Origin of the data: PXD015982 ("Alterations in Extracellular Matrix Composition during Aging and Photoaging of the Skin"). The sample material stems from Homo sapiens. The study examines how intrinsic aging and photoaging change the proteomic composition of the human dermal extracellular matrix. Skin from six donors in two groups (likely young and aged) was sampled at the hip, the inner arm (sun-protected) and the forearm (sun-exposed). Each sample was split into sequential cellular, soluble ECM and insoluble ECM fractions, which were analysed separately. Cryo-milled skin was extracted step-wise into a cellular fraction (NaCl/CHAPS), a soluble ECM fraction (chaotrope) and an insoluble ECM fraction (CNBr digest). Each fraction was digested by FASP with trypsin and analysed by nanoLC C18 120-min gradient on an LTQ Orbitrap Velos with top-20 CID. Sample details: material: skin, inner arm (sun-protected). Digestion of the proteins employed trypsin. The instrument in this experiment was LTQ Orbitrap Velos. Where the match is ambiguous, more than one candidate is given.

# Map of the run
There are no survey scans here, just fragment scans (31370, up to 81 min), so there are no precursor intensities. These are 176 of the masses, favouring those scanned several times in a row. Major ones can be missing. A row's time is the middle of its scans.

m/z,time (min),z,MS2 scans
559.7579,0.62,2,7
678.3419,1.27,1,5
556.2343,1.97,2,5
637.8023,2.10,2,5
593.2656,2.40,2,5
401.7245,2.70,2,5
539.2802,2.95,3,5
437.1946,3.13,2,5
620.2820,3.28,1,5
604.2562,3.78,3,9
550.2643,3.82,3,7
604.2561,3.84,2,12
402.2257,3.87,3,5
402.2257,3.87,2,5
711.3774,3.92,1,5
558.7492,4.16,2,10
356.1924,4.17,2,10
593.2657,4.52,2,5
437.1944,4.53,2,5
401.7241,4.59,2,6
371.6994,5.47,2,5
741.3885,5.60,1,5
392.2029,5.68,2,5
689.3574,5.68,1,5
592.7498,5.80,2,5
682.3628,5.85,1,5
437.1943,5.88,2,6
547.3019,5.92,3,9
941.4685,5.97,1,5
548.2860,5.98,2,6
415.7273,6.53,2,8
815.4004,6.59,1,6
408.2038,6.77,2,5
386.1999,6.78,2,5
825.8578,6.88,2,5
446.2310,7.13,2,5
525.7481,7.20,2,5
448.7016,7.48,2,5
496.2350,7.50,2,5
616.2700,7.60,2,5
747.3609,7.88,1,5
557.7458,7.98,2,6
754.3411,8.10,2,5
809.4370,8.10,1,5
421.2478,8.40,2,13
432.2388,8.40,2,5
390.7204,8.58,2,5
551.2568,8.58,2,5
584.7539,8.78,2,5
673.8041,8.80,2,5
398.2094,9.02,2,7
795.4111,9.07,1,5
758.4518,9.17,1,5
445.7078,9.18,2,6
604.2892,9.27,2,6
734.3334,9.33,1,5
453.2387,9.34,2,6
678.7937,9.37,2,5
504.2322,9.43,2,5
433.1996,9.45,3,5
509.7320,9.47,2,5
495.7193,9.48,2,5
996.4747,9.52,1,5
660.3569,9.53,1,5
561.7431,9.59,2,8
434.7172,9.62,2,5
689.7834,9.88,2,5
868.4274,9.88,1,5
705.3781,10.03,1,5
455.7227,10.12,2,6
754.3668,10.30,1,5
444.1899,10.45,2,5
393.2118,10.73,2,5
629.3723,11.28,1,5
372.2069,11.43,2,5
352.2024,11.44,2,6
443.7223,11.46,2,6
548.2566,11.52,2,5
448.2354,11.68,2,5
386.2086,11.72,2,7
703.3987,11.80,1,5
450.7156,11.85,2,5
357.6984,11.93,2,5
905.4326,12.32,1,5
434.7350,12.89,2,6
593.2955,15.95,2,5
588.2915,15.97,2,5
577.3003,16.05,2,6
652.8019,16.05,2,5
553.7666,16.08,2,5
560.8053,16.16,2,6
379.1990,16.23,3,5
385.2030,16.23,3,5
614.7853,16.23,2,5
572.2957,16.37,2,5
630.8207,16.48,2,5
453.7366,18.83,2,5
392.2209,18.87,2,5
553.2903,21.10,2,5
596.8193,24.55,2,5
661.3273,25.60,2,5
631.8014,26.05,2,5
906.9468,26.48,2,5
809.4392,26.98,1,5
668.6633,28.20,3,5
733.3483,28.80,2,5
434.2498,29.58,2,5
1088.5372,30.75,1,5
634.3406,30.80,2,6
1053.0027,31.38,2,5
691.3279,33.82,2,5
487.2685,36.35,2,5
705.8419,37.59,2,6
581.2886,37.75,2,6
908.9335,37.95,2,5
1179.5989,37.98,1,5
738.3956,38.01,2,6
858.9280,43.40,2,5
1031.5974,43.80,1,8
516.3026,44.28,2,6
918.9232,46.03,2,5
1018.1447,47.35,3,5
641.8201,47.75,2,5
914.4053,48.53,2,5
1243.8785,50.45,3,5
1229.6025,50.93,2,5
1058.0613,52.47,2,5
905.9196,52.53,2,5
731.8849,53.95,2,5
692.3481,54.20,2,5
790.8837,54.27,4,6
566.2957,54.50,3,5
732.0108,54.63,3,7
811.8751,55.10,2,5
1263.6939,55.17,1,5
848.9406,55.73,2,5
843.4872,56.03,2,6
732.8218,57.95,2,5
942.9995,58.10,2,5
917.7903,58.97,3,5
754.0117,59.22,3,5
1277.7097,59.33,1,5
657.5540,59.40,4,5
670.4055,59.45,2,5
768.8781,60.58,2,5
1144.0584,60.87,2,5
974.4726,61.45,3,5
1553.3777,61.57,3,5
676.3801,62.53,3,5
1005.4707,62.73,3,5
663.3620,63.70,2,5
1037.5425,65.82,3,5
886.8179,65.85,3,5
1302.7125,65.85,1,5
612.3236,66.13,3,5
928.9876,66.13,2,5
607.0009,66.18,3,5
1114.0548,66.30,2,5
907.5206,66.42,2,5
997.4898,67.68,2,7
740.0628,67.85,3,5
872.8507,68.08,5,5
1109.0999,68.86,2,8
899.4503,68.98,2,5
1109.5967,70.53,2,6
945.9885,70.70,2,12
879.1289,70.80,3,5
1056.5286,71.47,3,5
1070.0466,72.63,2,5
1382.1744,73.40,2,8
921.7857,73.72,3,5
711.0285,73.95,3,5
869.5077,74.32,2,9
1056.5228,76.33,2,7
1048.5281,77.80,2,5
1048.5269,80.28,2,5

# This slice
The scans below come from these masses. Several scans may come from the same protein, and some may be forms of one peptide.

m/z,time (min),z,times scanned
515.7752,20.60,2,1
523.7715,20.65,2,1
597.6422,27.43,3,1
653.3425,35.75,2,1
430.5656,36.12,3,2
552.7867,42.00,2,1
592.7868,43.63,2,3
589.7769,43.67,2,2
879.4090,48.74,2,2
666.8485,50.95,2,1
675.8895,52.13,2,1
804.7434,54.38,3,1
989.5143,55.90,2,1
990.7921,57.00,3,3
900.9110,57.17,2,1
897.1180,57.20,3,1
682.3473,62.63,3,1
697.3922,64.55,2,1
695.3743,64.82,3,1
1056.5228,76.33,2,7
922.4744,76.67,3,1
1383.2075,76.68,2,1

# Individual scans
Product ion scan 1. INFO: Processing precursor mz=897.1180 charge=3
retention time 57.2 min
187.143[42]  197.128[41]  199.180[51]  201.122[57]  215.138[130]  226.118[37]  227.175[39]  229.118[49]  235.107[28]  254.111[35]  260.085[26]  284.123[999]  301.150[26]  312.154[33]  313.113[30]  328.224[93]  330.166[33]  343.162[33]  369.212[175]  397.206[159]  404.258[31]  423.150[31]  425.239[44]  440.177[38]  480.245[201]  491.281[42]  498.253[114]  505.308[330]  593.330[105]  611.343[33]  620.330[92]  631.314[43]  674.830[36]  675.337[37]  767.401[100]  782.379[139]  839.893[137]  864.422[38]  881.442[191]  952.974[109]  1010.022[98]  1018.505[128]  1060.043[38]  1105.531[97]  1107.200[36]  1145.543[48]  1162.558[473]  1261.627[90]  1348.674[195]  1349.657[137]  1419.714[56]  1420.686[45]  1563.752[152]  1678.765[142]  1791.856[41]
Sequence: SSPADITILLDGSASVGSHNFDTTKR
Est. probability: 0.99
Marked peaks: y3 = 404.258, y4 = 505.308, y5 = 620.330, y6 = 767.401, y7 = 881.442, y8 = 1018.505, y9 = 1105.531, y10 = 1162.558, y11 = 1261.627, y11++ = 631.314, y12 = 1348.674, y12++ = 674.830, y13 = 1419.714, y15 = 1563.752, y15++ = 782.379, y16 = 1678.765, y16++ = 839.893, y17 = 1791.856, y18++ = 952.974, y20++ = 1060.043, b4 = 343.162, y7-NH3 = 864.422, y10-NH3 = 1145.543, b3-H2O = 254.111, b5-H2O = 440.177, int(IT-CO) = 187.143, int(IT-H2O) = 197.128, int(IL-CO) = 199.180, int(DI-CO) = 201.122, int(IT) = 215.138, int(IL) = 227.175, int(DI) = 229.118, int(DGS) = 260.085, int(PAD) = 284.123, int(DIT-H2O) = 312.154, int(ITI) = 328.224, int(DIT) = 330.166, int(PADI) = 397.206, int(PADIT) = 498.253, int(PADITI) = 611.343, y12++ 13C = 675.337

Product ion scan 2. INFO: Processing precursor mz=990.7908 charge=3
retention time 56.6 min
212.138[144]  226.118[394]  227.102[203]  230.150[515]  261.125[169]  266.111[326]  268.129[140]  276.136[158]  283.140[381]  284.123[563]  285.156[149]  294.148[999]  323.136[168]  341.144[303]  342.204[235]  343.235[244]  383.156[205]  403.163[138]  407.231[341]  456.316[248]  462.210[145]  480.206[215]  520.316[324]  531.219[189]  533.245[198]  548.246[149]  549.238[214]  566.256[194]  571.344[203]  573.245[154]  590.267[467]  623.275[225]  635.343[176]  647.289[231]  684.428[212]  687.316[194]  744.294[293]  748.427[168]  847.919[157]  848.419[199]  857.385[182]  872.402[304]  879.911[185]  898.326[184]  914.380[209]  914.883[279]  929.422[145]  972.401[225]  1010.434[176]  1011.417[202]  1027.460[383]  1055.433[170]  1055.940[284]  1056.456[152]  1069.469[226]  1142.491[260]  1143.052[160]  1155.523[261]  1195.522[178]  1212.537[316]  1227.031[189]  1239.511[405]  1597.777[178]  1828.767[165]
Sequence: GPEGPQGPP(ox)GHQGPP(ox)GPDEC(cam)EILDIIM(ox)K
Est. probability: 0.30
Marked peaks: y2 = 294.148, y3 = 407.231, y4 = 520.316, y5 = 635.343, y6 = 748.427, y15++ = 879.911, b3 = 284.123, b4 = 341.144, b6 = 566.256, b7 = 623.275, b11 = 1027.460, b12 = 1155.523, b13 = 1212.537, b21++ = 1055.433, y2-CH4SO = 230.150, y2-H2O = 276.136, y3-CH4SO = 343.235, y4-CH4SO = 456.316, y5-CH4SO = 571.344, y6-CH4SO = 684.428, y14-CH4SO = 1597.777, y15-CH4SO++ = 847.919, b3-H2O = 266.111, b4-H2O = 323.136, b6-H2O = 548.246, b11-NH3 = 1010.434, b13-NH3 = 1195.522, int(GPP(ox)) = 268.129, int(GPQ) = 283.140, int(ILD) = 342.204, int(P(ox)GPD) = 383.156, int(C(cam)EI) = 403.163, int(PP(ox)GPD) = 480.206, int(PP(ox)GHQ) = 533.245, int(PP(ox)GHQG) = 590.267, y15-CH4SO++ 13C = 848.419, b21++ 13C = 1055.940

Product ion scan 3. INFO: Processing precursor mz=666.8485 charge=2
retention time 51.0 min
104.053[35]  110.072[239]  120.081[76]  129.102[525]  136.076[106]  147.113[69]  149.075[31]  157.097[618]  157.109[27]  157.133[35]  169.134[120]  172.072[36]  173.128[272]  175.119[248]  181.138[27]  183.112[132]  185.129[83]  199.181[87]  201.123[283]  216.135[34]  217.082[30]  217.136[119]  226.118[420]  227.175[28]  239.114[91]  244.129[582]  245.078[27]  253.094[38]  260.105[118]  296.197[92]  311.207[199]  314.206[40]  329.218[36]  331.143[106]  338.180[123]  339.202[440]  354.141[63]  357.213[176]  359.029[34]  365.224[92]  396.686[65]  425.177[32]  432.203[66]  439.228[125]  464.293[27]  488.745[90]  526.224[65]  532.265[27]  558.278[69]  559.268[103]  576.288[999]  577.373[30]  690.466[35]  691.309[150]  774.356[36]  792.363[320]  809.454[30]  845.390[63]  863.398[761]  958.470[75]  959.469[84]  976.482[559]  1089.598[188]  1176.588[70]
Sequence: (carb)-LSIIATDHTYR
Est. probability: 0.90
Marked peaks: y1 = 175.119, y2 = 338.180, y3 = 439.228, y4 = 576.288, y5 = 691.309, y6 = 792.363, y6++ = 396.686, y7 = 863.398, y7++ = 432.203, y8 = 976.482, y8++ = 488.745, b1 = 157.097, b2 = 244.129, b3 = 357.213, y1-H2O = 157.109, y4-H2O = 558.278, y6-H2O = 774.356, y7-H2O = 845.390, y8-H2O = 958.470, b2-H2O = 226.118, b3-H2O = 339.202, a1 = 129.102, a2 = 216.135, a3 = 329.218, int(IA-CO) = 157.133, int(SI-CO) = 173.128, int(SI-H2O) = 183.112, int(IA) = 185.129, int(II-CO) = 199.181, int(SI) = 201.123, int(TD) = 217.082, int(II) = 227.175, int(HT) = 239.114, int(DH) = 253.094, int(SII-H2O) = 296.197, int(SII) = 314.206, int(TDH) = 354.141, int(ATDH) = 425.177, imm H = 110.072, imm Y = 136.076, y8-H2O 13C = 959.469

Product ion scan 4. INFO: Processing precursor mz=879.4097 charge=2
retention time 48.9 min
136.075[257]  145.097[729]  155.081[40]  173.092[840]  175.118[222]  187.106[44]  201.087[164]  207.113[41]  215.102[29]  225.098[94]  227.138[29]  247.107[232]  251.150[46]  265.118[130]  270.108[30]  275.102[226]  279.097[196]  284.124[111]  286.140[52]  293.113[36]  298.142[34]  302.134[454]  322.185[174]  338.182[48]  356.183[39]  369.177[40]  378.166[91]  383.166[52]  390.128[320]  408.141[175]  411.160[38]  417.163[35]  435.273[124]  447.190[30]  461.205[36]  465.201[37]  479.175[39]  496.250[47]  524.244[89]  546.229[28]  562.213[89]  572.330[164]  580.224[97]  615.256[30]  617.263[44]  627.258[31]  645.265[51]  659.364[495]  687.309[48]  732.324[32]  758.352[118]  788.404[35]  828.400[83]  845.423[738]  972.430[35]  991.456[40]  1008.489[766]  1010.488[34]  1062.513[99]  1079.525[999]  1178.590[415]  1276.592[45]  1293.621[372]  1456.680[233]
Sequence: TAEYDVAYGESHLFR
Est. probability: 0.99
Marked peaks: y1 = 175.118, y2 = 322.185, y3 = 435.273, y4 = 572.330, y5 = 659.364, y6 = 788.404, y7 = 845.423, y8 = 1008.489, y9 = 1079.525, y10 = 1178.590, y11 = 1293.621, y12 = 1456.680, b2 = 173.092, b3 = 302.134, b4 = 465.201, b5 = 580.224, y7-NH3 = 828.400, y8-NH3 = 991.456, y11-NH3 = 1276.592, b2-H2O = 155.081, b3-H2O = 284.124, b4-H2O = 447.190, b5-H2O = 562.213, b7-H2O = 732.324, a2 = 145.097, int(DV-CO) = 187.106, int(AE) = 201.087, int(DV) = 215.102, int(SH) = 225.098, int(HL) = 251.150, int(EY-CO) = 265.118, int(EY-H2O) = 275.102, int(YD) = 279.097, int(DVA) = 286.140, int(EY) = 293.113, int(SHL) = 338.182, int(YDV) = 378.166, int(EYD-H2O) = 390.128, int(EYD) = 408.141, int(GESH) = 411.160, int(AEYD) = 479.175, imm Y = 136.075

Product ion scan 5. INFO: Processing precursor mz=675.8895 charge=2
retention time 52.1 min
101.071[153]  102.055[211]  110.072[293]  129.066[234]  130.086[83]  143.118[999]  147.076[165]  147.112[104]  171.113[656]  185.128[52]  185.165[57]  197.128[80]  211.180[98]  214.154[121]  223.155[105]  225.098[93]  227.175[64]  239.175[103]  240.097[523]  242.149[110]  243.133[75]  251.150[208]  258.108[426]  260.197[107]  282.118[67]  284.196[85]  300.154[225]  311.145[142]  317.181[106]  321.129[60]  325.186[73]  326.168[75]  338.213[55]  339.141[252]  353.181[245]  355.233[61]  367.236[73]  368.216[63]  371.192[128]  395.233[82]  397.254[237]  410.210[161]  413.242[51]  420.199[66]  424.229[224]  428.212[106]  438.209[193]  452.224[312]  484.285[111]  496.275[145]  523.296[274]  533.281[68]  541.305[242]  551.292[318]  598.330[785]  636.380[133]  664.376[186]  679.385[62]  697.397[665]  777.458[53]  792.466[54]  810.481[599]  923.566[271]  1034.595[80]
Sequence: GLEQLLVGGSHLK
Est. probability: 0.99
Marked peaks: y1 = 147.112, y2 = 260.197, y3 = 397.254, y4 = 484.285, y6 = 598.330, y7 = 697.397, y9 = 923.566, b2 = 171.113, b3 = 300.154, b4 = 428.212, y1-NH3 = 130.086, y7-H2O = 679.385, y10-NH3 = 1034.595, b8-H2O = 792.466, a2 = 143.118, int(QL-CO) = 214.154, int(HL-CO) = 223.155, int(SH) = 225.098, int(LL) = 227.175, int(EQ-H2O) = 240.097, int(QL) = 242.149, int(LE) = 243.133, int(HL) = 251.150, int(EQ) = 258.108, int(GSH) = 282.118, int(GGSH) = 339.141, int(LEQ-H2O) = 353.181, int(QLL) = 355.233, int(LEQ) = 371.192, imm Q = 101.071, imm E = 102.055, imm H = 110.072

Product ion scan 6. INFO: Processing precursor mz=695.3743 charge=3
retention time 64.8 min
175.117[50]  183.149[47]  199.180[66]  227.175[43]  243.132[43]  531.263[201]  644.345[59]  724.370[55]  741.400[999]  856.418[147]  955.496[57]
Sequence: LLEAQVASGFLVDPLNNQR
Est. probability: 0.90
Marked peaks: y1 = 175.117, y4 = 531.263, y5 = 644.345, y6 = 741.400, y8 = 955.496, b2 = 227.175, y6-NH3 = 724.370, a2 = 199.180, int(LE) = 243.132

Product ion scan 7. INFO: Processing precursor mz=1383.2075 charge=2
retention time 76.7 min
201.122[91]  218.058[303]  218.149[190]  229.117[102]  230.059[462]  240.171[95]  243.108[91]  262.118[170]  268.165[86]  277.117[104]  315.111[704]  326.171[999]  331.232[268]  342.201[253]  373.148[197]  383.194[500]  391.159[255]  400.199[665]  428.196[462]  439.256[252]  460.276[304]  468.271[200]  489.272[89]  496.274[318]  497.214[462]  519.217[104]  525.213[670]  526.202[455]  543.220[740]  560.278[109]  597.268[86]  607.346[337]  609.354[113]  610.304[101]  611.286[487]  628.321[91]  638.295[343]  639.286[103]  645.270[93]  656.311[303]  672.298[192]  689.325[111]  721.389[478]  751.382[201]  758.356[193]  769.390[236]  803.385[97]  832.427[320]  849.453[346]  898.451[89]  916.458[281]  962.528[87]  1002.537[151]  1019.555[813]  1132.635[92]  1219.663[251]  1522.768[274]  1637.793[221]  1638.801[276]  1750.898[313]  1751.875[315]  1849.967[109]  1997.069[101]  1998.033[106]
Sequence: C(cam)GPIDLLFVLDSSESIGLQNFEIAK
Est. probability: 0.99
Marked peaks: y2 = 218.149, y3 = 331.232, y4 = 460.276, y5 = 607.346, y6 = 721.389, y7 = 849.453, y8 = 962.528, y9 = 1019.555, y10 = 1132.635, y11 = 1219.663, y14 = 1522.768, y15 = 1637.793, y16 = 1750.898, y17 = 1849.967, b2 = 218.058, b3 = 315.111, b4 = 428.196, b5 = 543.220, b6 = 656.311, b7 = 769.390, b8 = 916.458, y2-NH3 = 201.122, y7-NH3 = 832.427, y9-NH3 = 1002.537, b5-H2O = 525.213, b6-H2O = 638.295, b7-H2O = 751.382, b8-H2O = 898.451, a4 = 400.199, int(ID) = 229.117, int(QN) = 243.108, int(NF) = 262.118, int(GPI) = 268.165, int(FE) = 277.117, int(PID) = 326.171, int(IDL) = 342.201, int(NFE-H2O) = 373.148, int(GPID) = 383.194, int(NFE) = 391.159, int(PIDL) = 439.256, int(DLLF) = 489.272, int(QNFE) = 519.217, y15 13C = 1638.801

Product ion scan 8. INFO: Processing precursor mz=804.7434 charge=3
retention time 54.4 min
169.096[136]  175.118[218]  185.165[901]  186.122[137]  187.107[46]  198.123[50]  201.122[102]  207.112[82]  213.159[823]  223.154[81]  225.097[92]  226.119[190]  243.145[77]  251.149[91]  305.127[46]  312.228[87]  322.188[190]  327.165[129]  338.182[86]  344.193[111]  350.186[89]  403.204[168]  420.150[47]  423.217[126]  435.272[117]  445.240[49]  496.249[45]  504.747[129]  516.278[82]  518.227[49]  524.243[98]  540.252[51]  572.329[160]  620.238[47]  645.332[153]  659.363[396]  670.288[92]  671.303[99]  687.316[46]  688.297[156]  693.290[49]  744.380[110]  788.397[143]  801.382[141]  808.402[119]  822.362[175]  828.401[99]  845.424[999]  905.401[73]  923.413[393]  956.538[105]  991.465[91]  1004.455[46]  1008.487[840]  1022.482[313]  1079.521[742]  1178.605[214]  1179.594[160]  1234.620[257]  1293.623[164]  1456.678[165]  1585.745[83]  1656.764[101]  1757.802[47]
Relative to scan 4, the neutral mass is about 654.40 Da heavier. Shared peaks include that scan's y5, y6, y7, y8, y9, y10, y11 and y12. Shifted by that mass: scan 4's b3 to 956.538 (b9 here), b5 to 1234.620 (b11 here).
Sequence: VLVTGK(cam)TAEYDVAYGESHLFR
Est. probability: 0.70
Marked peaks: y1 = 175.118, y2 = 322.188, y3 = 435.272, y4 = 572.329, y5 = 659.363, y6 = 788.397, y7 = 845.424, y7++ = 423.217, y8 = 1008.487, y8++ = 504.747, y9 = 1079.521, y10 = 1178.605, y11 = 1293.623, y12 = 1456.678, y13 = 1585.745, y14 = 1656.764, y15 = 1757.802, b2 = 213.159, b3 = 312.228, b9 = 956.538, b11 = 1234.620, y7-NH3 = 828.401, y8-NH3 = 991.465, a2 = 185.165, int(VT) = 201.122, int(HL-CO) = 223.154, int(SH) = 225.097, int(GK(cam)) = 243.145, int(HL) = 251.149, int(SHL) = 338.182, int(TGK(cam)) = 344.193, int(TGK(cam)T) = 445.240

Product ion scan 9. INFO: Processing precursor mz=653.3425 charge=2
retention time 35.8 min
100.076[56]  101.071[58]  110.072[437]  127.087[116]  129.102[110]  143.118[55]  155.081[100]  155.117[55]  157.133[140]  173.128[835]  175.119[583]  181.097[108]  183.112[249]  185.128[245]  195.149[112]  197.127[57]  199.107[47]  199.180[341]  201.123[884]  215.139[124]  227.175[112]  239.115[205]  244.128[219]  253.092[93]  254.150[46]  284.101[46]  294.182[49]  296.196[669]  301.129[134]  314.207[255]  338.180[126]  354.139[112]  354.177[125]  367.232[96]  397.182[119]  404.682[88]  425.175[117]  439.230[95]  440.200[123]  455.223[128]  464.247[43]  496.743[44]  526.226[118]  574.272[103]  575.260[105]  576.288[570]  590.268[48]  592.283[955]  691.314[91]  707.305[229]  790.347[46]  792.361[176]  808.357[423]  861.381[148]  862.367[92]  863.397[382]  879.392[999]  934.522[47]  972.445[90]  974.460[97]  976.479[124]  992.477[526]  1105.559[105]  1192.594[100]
Against scan 3, the neutral mass is about 27.01 Da lighter. Shared peaks include that scan's y1, y2 and y3.
Sequence: LSIIATDH(ox)TYR
Est. probability: 0.70
Marked peaks: y1 = 175.119, y2 = 338.180, y3 = 439.230, y4 = 592.283, y5 = 707.305, y6 = 808.357, y6++ = 404.682, y7 = 879.392, y7++ = 440.200, y8 = 992.477, y8++ = 496.743, y9 = 1105.559, y10 = 1192.594, b2 = 201.123, b3 = 314.207, y4-H2O = 574.272, y4-NH3 = 575.260, y6-H2O = 790.347, y7-H2O = 861.381, y7-NH3 = 862.367, y8-H2O = 974.460, b2-H2O = 183.112, b3-H2O = 296.196, a2 = 173.128, int(IA-CO) = 157.133, int(IA) = 185.128, int(II-CO) = 199.180, int(II) = 227.175, imm H = 110.072

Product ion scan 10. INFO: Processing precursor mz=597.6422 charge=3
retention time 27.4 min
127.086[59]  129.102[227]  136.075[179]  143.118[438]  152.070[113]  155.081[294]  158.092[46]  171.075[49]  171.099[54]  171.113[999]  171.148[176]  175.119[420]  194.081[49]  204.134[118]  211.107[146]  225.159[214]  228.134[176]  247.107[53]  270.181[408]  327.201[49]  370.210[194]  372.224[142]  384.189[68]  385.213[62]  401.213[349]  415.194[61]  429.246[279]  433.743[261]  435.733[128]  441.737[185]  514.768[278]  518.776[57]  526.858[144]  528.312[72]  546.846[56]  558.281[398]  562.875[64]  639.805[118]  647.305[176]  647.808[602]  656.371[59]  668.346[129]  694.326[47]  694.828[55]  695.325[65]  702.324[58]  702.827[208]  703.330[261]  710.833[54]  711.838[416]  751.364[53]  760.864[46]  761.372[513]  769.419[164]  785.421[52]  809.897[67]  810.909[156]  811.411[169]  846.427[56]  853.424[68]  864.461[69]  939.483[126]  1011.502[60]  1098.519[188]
Sequence: unknown

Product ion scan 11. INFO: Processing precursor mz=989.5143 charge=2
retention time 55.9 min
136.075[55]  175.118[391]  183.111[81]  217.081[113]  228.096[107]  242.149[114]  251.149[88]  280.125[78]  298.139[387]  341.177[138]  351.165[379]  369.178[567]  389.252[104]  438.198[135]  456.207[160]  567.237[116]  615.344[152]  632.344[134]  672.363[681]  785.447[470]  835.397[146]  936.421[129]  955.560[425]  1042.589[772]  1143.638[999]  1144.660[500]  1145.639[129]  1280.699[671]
Sequence: (pyro)-QVSASELHTSGILGPETLR
Est. probability: 0.99
Marked peaks: y1 = 175.118, y3 = 389.252, y5 = 615.344, y6 = 672.363, y7 = 785.447, y9 = 955.560, y10 = 1042.589, y11 = 1143.638, y12 = 1280.699, b3 = 298.139, b4 = 369.178, b5 = 456.207, b8 = 835.397, y12-NH3++ = 632.344, b3-H2O = 280.125, b4-H2O = 351.165, b5-H2O = 438.198, b6-H2O = 567.237, a2 = 183.111, int(SE) = 217.081, int(LH) = 251.149

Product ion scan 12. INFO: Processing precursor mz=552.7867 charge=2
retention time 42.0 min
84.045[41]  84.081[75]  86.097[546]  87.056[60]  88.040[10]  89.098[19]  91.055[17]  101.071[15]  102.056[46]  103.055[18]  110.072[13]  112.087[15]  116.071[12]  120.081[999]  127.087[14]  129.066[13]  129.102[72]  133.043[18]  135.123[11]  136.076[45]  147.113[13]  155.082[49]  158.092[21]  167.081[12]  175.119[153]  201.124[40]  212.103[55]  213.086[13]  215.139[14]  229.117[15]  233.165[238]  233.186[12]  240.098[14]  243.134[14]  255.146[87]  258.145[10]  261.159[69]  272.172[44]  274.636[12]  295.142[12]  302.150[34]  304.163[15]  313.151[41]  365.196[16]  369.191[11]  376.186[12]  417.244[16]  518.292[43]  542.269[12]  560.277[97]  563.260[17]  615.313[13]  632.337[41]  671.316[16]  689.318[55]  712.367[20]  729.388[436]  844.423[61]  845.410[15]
Sequence: FLDPNTLER
Est. probability: 0.99
Marked peaks: y1 = 175.119, y2 = 304.163, y3 = 417.244, y4 = 518.292, y5 = 632.337, y6 = 729.388, y6++ = 365.196, y7 = 844.423, b2 = 261.159, b3 = 376.186, y1-NH3 = 158.092, y5-NH3 = 615.313, y6-NH3 = 712.367, a2 = 233.165, int(LD-CO) = 201.124, int(PN) = 212.103, int(DP) = 213.086, int(TL) = 215.139, int(LD) = 229.117, int(LE) = 243.134, int(PNT-H2O) = 295.142, int(PNT) = 313.151, imm E-H2O = 84.045, imm L/I = 86.097, imm N = 87.056, imm D = 88.040, imm E = 102.056, imm R-NH3 = 112.087, imm F = 120.081

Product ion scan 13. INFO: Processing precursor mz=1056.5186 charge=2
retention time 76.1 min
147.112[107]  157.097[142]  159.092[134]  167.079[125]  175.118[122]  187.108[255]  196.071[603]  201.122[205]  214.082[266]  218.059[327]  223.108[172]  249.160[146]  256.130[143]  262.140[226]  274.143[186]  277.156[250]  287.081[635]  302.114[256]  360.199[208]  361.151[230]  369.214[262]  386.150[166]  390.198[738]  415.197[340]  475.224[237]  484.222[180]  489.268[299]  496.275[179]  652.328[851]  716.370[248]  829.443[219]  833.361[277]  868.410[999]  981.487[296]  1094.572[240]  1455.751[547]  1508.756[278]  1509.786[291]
Sequence: GC(cam)SVSLWDLLLSEYVGADK
Est. probability: 0.99
Marked peaks: y1 = 147.112, y2 = 262.140, y4 = 390.198, y5 = 489.268, y6 = 652.328, y8 = 868.410, y9 = 981.487, y10 = 1094.572, y13 = 1508.756, b2 = 218.059, b3-H2O = 287.081, b4-H2O = 386.150, int(VG) = 157.097, int(SV) = 187.108, int(SL) = 201.122, int(WD) = 302.114, int(LWD) = 415.197, imm W = 159.092

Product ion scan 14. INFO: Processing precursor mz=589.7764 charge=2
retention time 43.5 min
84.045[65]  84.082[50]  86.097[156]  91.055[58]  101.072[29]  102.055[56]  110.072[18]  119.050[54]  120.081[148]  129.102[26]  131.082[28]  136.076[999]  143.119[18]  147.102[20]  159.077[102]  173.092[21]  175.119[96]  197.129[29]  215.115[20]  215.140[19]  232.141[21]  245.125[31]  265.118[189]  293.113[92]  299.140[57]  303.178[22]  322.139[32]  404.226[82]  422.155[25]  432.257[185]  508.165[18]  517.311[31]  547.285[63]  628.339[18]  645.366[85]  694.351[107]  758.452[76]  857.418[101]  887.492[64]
Sequence: TGYYFDGISR
Est. probability: 0.99
Marked peaks: y1 = 175.119, y4 = 432.257, y5 = 547.285, y6 = 694.351, y7 = 857.418, b2 = 159.077, b3 = 322.139, y2-NH3 = 245.125, a2 = 131.082, imm L/I = 86.097, imm F = 120.081, imm Y = 136.076
Probable co-eluting peptide: YEELQITAGR [z=2] - y2 = 232.141, b2 = 293.113, y3 = 303.178, y4 = 404.226, b3 = 422.155, y5 = 517.311, y6 = 645.366, y7 = 758.452, y8 = 887.492

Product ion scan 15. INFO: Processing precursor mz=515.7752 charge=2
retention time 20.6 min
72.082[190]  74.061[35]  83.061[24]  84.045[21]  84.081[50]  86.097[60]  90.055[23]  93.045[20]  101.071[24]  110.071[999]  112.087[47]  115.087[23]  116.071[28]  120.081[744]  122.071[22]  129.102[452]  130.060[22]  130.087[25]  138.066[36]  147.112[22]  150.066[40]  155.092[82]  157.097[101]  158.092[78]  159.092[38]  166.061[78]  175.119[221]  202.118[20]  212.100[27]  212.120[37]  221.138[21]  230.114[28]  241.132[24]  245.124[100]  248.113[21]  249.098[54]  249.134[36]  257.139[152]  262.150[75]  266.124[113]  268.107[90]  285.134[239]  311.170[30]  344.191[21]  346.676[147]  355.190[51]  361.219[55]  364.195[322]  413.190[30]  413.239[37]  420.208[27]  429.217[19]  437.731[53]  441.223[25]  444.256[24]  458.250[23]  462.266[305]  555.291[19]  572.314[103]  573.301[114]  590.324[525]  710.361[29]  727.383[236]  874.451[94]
Sequence: GVFHQTVSR
Est. probability: 0.99
Marked peaks: y1 = 175.119, y2 = 262.150, y3 = 361.219, y4 = 462.266, y5 = 590.324, y6 = 727.383, y6++ = 364.195, y7 = 874.451, y7++ = 437.731, b2 = 157.097, b4 = 441.223, y1-NH3 = 158.092, y2-NH3 = 245.124, y3-NH3 = 344.191, y4-H2O = 444.256, y5-H2O = 572.314, y5-NH3 = 573.301, y6-NH3 = 710.361, y6-H2O++ = 355.190, y7-NH3++ = 429.217, b8-NH3++ = 420.208, a2 = 129.102, int(QT-CO) = 202.118, int(QT) = 230.114, int(FH-CO) = 257.139, int(HQ) = 266.124, int(FH) = 285.134, int(FHQ) = 413.190, imm V = 72.082, imm T = 74.061, imm Q-NH3 = 84.045, imm Q = 101.071, imm H = 110.071, imm R-NH3 = 112.087, imm F = 120.081

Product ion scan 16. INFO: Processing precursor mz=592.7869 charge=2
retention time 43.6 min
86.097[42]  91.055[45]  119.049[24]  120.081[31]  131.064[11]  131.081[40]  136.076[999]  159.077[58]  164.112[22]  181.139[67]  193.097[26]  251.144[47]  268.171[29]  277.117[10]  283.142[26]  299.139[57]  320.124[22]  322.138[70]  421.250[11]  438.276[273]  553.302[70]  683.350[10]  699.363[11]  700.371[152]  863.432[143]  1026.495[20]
Relative to scan 14, the neutral mass is about 6.02 Da heavier. Recurring here: that scan's b2 and b3. Moved by the same mass: scan 14's y1 to 181.139, y4 to 438.276, y5 to 553.302, y6 to 700.371, y7 to 863.432.
Sequence: TGYYFDGISR(+6)
Est. probability: 0.99
Marked peaks: y1 = 181.139, y2 = 268.171, y4 = 438.276, y5 = 553.302, y6 = 700.371, y7 = 863.432, y8 = 1026.495, b2 = 159.077, b3 = 322.138, y1-NH3 = 164.112, y2-NH3 = 251.144, y4-NH3 = 421.250, y6-NH3 = 683.350, a2 = 131.081, int(FDG) = 320.124, imm L/I = 86.097, imm F = 120.081, imm Y = 136.076

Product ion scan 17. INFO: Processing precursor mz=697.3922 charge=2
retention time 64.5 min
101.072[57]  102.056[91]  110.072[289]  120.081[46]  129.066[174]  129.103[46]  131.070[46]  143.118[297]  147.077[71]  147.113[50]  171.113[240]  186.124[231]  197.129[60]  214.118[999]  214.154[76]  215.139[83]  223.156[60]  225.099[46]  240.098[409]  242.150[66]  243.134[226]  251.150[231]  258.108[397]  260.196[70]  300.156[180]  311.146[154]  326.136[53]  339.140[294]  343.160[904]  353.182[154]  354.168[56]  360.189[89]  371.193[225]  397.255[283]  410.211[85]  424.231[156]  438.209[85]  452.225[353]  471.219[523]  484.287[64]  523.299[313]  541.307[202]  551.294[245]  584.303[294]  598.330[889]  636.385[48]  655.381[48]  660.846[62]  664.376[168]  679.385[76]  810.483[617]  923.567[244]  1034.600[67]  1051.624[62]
Relative to scan 5, this peptide measures about 43.01 Da heavier. The peaks in common include that scan's y1, y2, y3, y4, y6 and y9. Shifted by that mass: that scan's b2 to 214.118, b3 to 343.160, b4 to 471.219.
Sequence: (carb)-GLEQLLVGGSHLK
Est. probability: 0.90
Marked peaks: y1 = 147.113, y2 = 260.196, y3 = 397.255, y4 = 484.287, y5 = 541.307, y6 = 598.330, y8 = 810.483, y9 = 923.567, y10 = 1051.624, b2 = 214.118, b3 = 343.160, b4 = 471.219, b5 = 584.303, y1-H2O = 129.103, y5-H2O = 523.299, y10-NH3 = 1034.600, a2 = 186.124, int(QL-CO) = 214.154, int(LE-CO) = 215.139, int(HL-CO) = 223.156, int(SH) = 225.099, int(EQ-H2O) = 240.098, int(QL) = 242.150, int(LE) = 243.134, int(HL) = 251.150, int(EQ) = 258.108, int(GGSH) = 339.140, int(LEQ-H2O) = 353.182, int(LEQ) = 371.193, imm Q = 101.072, imm E = 102.056, imm H = 110.072

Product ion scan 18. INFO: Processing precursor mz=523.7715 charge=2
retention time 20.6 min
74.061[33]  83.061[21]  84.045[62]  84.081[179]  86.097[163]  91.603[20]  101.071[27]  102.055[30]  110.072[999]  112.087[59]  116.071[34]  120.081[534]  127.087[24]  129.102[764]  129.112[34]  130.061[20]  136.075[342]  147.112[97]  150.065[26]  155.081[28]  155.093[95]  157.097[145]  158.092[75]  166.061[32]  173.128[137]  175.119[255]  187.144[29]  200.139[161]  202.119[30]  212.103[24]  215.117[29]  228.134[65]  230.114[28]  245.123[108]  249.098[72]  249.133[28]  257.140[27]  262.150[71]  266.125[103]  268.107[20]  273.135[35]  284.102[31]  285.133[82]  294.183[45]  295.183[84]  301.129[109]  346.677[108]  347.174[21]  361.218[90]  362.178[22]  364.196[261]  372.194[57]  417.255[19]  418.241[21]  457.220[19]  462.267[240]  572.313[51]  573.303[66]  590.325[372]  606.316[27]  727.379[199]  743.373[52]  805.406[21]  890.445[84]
Compared with scan 15, this peptide measures about 15.99 Da heavier. The peaks in common include scan 15's b2, y1, y2, y3, y4 and y5. Moved by the same mass, divided by the ion's charge: that scan's b4 to 457.220, y6 to 743.373, y6++ to 372.194, y7 to 890.445.
Sequence: GVFH(ox)QTVSR
Est. probability: 0.65
Marked peaks: y1 = 175.119, y2 = 262.150, y3 = 361.218, y4 = 462.267, y5 = 590.325, y6 = 743.373, y6++ = 372.194, y7 = 890.445, b2 = 157.097, b4 = 457.220, y1-NH3 = 158.092, y2-NH3 = 245.123, y5-H2O = 572.313, y5-NH3 = 573.303, a2 = 129.102, int(QT-CO) = 202.119, int(QT-H2O) = 212.103, int(QT) = 230.114, int(FH(ox)-CO) = 273.135, int(FH(ox)) = 301.129, imm T = 74.061, imm Q-NH3 = 84.045, imm Q = 101.071, imm H = 110.072, imm R-NH3 = 112.087, imm F = 120.081

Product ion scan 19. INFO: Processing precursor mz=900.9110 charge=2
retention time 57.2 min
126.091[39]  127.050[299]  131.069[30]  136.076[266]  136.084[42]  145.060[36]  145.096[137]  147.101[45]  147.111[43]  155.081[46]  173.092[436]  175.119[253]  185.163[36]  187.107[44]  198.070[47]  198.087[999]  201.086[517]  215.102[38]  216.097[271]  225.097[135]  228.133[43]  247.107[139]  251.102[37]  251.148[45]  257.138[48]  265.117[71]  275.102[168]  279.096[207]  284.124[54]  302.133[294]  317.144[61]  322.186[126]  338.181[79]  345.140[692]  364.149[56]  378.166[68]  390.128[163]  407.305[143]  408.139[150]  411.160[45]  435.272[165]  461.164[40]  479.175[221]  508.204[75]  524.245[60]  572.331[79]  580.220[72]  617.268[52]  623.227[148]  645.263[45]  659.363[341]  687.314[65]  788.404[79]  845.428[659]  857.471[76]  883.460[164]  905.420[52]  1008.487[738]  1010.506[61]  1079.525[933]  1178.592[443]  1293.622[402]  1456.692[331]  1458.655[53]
Against scan 4, this peptide measures about 43.00 Da heavier. Shared peaks include scan 4's y5, y6, y7, y8, y9, y10, y11 and y12. Shifted by that mass: scan 4's b2 to 216.097, b3 to 345.140, b4 to 508.204, b5 to 623.227.
Sequence: (carb)-TAEYDVAYGESHLFR
Est. probability: 0.90
Marked peaks: y1 = 175.119, y2 = 322.186, y3 = 435.272, y4 = 572.331, y5 = 659.363, y6 = 788.404, y7 = 845.428, y8 = 1008.487, y9 = 1079.525, y10 = 1178.592, y11 = 1293.622, y12 = 1456.692, b1 = 145.060, b2 = 216.097, b3 = 345.140, b4 = 508.204, b5 = 623.227, b2-H2O = 198.087, a3 = 317.144, int(AE-CO) = 173.092, int(DV-CO) = 187.107, int(AE) = 201.086, int(DV) = 215.102, int(SH) = 225.097, int(YD-CO) = 251.102, int(HL) = 251.148, int(YD) = 279.096, int(SHL) = 338.181, int(AEY) = 364.149, int(YDV) = 378.166, int(EYD-H2O) = 390.128, int(EYD) = 408.139, int(GESH) = 411.160, int(AEYD) = 479.175, imm Y = 136.076

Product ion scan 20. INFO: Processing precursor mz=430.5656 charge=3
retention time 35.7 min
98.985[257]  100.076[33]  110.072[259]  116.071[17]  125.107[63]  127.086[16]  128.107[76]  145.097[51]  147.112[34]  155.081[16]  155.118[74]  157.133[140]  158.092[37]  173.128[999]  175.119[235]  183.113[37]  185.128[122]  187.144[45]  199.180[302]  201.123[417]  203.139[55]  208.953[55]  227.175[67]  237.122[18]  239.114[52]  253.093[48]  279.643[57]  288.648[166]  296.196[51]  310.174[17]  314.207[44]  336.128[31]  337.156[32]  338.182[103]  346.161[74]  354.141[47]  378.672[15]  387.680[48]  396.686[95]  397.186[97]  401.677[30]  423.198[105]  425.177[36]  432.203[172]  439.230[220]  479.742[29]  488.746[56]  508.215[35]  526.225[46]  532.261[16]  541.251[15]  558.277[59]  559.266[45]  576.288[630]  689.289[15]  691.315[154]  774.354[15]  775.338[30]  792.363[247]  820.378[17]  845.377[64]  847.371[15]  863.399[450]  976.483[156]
Compared with scan 3, the neutral mass is about 43.01 Da lighter. The peaks in common include scan 3's y4, y5, y6, y6++, y7, y7++, y8 and y8++. Moved by the same mass: scan 3's b2 to 201.123, b3 to 314.207.
Sequence: LSIIATDHTYR
Est. probability: 0.99
Marked peaks: y1 = 175.119, y2 = 338.182, y3 = 439.230, y4 = 576.288, y4++ = 288.648, y5 = 691.315, y5++ = 346.161, y6 = 792.363, y6++ = 396.686, y7 = 863.399, y7++ = 432.203, y8 = 976.483, y8++ = 488.746, b2 = 201.123, b3 = 314.207, y1-NH3 = 158.092, y4-H2O = 558.277, y4-NH3 = 559.266, y4-H2O++ = 279.643, y5-H2O++ = 337.156, y6-H2O = 774.354, y6-NH3 = 775.338, y6-H2O++ = 387.680, y7-H2O++ = 423.198, y8-H2O++ = 479.742, b2-H2O = 183.113, b3-H2O = 296.196, a2 = 173.128, int(IA-CO) = 157.133, int(IA) = 185.128, int(II-CO) = 199.180, int(II) = 227.175, int(HT) = 239.114, int(DH) = 253.093, int(TDH-H2O) = 336.128, int(TDH) = 354.141, int(ATDH) = 425.177, imm H = 110.072, y6++ 13C = 397.186

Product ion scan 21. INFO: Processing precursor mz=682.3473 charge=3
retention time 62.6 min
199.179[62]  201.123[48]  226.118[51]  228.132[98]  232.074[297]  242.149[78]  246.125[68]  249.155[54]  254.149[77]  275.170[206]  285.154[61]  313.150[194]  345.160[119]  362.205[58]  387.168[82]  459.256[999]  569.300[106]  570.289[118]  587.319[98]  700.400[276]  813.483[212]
Sequence: AC(cam)LWGTGC(cam)VAGVLLQPSGAK
Est. probability: 0.90
Marked peaks: y3 = 275.170, y4 = 362.205, y5 = 459.256, y6 = 587.319, y7 = 700.400, y8 = 813.483, b2 = 232.074, b3 = 345.160, y2-NH3 = 201.123, y6-H2O = 569.300, y6-NH3 = 570.289, y6-H2O++ = 285.154, int(QP) = 226.118, int(VAG) = 228.132, int(LQ) = 242.149, int(QPS) = 313.150

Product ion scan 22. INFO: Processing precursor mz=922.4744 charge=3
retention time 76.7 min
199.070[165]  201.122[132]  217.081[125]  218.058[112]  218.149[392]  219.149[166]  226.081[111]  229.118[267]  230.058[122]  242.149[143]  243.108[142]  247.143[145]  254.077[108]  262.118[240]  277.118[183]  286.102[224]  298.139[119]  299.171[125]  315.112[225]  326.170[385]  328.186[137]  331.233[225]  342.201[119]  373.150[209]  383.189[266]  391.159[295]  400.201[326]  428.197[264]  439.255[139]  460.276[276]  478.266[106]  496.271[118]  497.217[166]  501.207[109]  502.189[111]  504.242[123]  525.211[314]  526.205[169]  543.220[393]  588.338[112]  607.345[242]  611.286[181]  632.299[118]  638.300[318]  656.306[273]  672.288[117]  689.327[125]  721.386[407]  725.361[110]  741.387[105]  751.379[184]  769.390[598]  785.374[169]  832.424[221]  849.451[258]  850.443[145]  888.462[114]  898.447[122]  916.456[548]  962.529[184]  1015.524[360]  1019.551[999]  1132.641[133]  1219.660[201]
The same neutral mass as scan 7, in a different charge state and at about the same time. Recurring here: scan 7's y4, y5, y6, y7, y8, y9, y10 and y11.
Sequence: C(cam)GPIDLLFVLDSSESIGLQNFEIAK
Est. probability: 0.99
Marked peaks: y2 = 218.149, y3 = 331.233, y4 = 460.276, y5 = 607.345, y6 = 721.386, y7 = 849.451, y8 = 962.529, y9 = 1019.551, y10 = 1132.641, y11 = 1219.660, b2 = 218.058, b3 = 315.112, b4 = 428.197, b5 = 543.220, b6 = 656.306, b7 = 769.390, b8 = 916.456, b9 = 1015.524, y2-NH3 = 201.122, y7-NH3 = 832.424, b5-H2O = 525.211, b6-H2O = 638.300, b7-H2O = 751.379, b8-H2O = 898.447, a4 = 400.201, a8 = 888.462, int(SE-H2O) = 199.070, int(SE) = 217.081, int(FV-CO) = 219.149, int(ID) = 229.118, int(LQ) = 242.149, int(QN) = 243.108, int(FV) = 247.143, int(NF) = 262.118, int(FE) = 277.118, int(GLQ) = 299.171, int(PID) = 326.170, int(VLD) = 328.186, int(IDL) = 342.201, int(NFE-H2O) = 373.150, int(GPID) = 383.189, int(NFE) = 391.159, int(PIDL) = 439.255, int(NFEI) = 504.242

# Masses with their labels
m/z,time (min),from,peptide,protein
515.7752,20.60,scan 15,GVFHQTVSR,COL6A1
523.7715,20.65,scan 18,GVFH(ox)QTVSR (uncertain),"COL6A1, if the peptide is right"
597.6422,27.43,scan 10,unlabelled,-
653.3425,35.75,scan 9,LSIIATDH(ox)TYR (uncertain),"COL6A1, if the peptide is right"
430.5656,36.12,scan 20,LSIIATDHTYR,COL6A1
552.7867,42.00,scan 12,FLDPNTLER,EPPK1
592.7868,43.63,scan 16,TGYYFDGISR(+6),FBLN1
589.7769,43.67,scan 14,TGYYFDGISR,FBLN1
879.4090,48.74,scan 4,TAEYDVAYGESHLFR,COL6A1
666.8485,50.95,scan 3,(carb)-LSIIATDHTYR,COL6A1
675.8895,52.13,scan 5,GLEQLLVGGSHLK,COL6A1
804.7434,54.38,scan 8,VLVTGK(cam)TAEYDVAYGESHLFR (uncertain),"COL6A1, if the peptide is right"
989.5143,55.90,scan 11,(pyro)-QVSASELHTSGILGPETLR,EPPK1
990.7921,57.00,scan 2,GPEGPQGPP(ox)GHQGPP(ox)GPDEC(cam)EILDIIM(ox)K (only a guess),"COL6A1, if the peptide is right"
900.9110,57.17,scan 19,(carb)-TAEYDVAYGESHLFR,COL6A1
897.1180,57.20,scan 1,SSPADITILLDGSASVGSHNFDTTKR,COL6A1
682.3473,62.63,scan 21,AC(cam)LWGTGC(cam)VAGVLLQPSGAK,EPPK1
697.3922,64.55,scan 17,(carb)-GLEQLLVGGSHLK,COL6A1
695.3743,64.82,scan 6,LLEAQVASGFLVDPLNNQR,EPPK1
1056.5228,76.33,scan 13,GC(cam)SVSLWDLLLSEYVGADK,EPPK1
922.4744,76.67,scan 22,C(cam)GPIDLLFVLDSSESIGLQNFEIAK,COL6A1
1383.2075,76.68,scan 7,C(cam)GPIDLLFVLDSSESIGLQNFEIAK,COL6A1

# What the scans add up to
- Scans 1, 3, 4, 5, 7, 15, 17, 19, 20 and 22: 6 peptides of Collagen alpha-1(VI) chain (COL6A1, P12109). These scans cover residues 136-148, 200-210, 611-635, 825-850, 991-1005 and 1015-1023 of its 1028 residues. Scans 2, 8, 9 and 18 may belong here too.
- Scans 6, 11, 12, 13 and 21: 5 peptides of Epiplakin (EPPK1, P58107). These scans cover residues 200-208, 1240-1259, 1279-1297, 1464-1482 and 2716-2734 of its 5088 residues.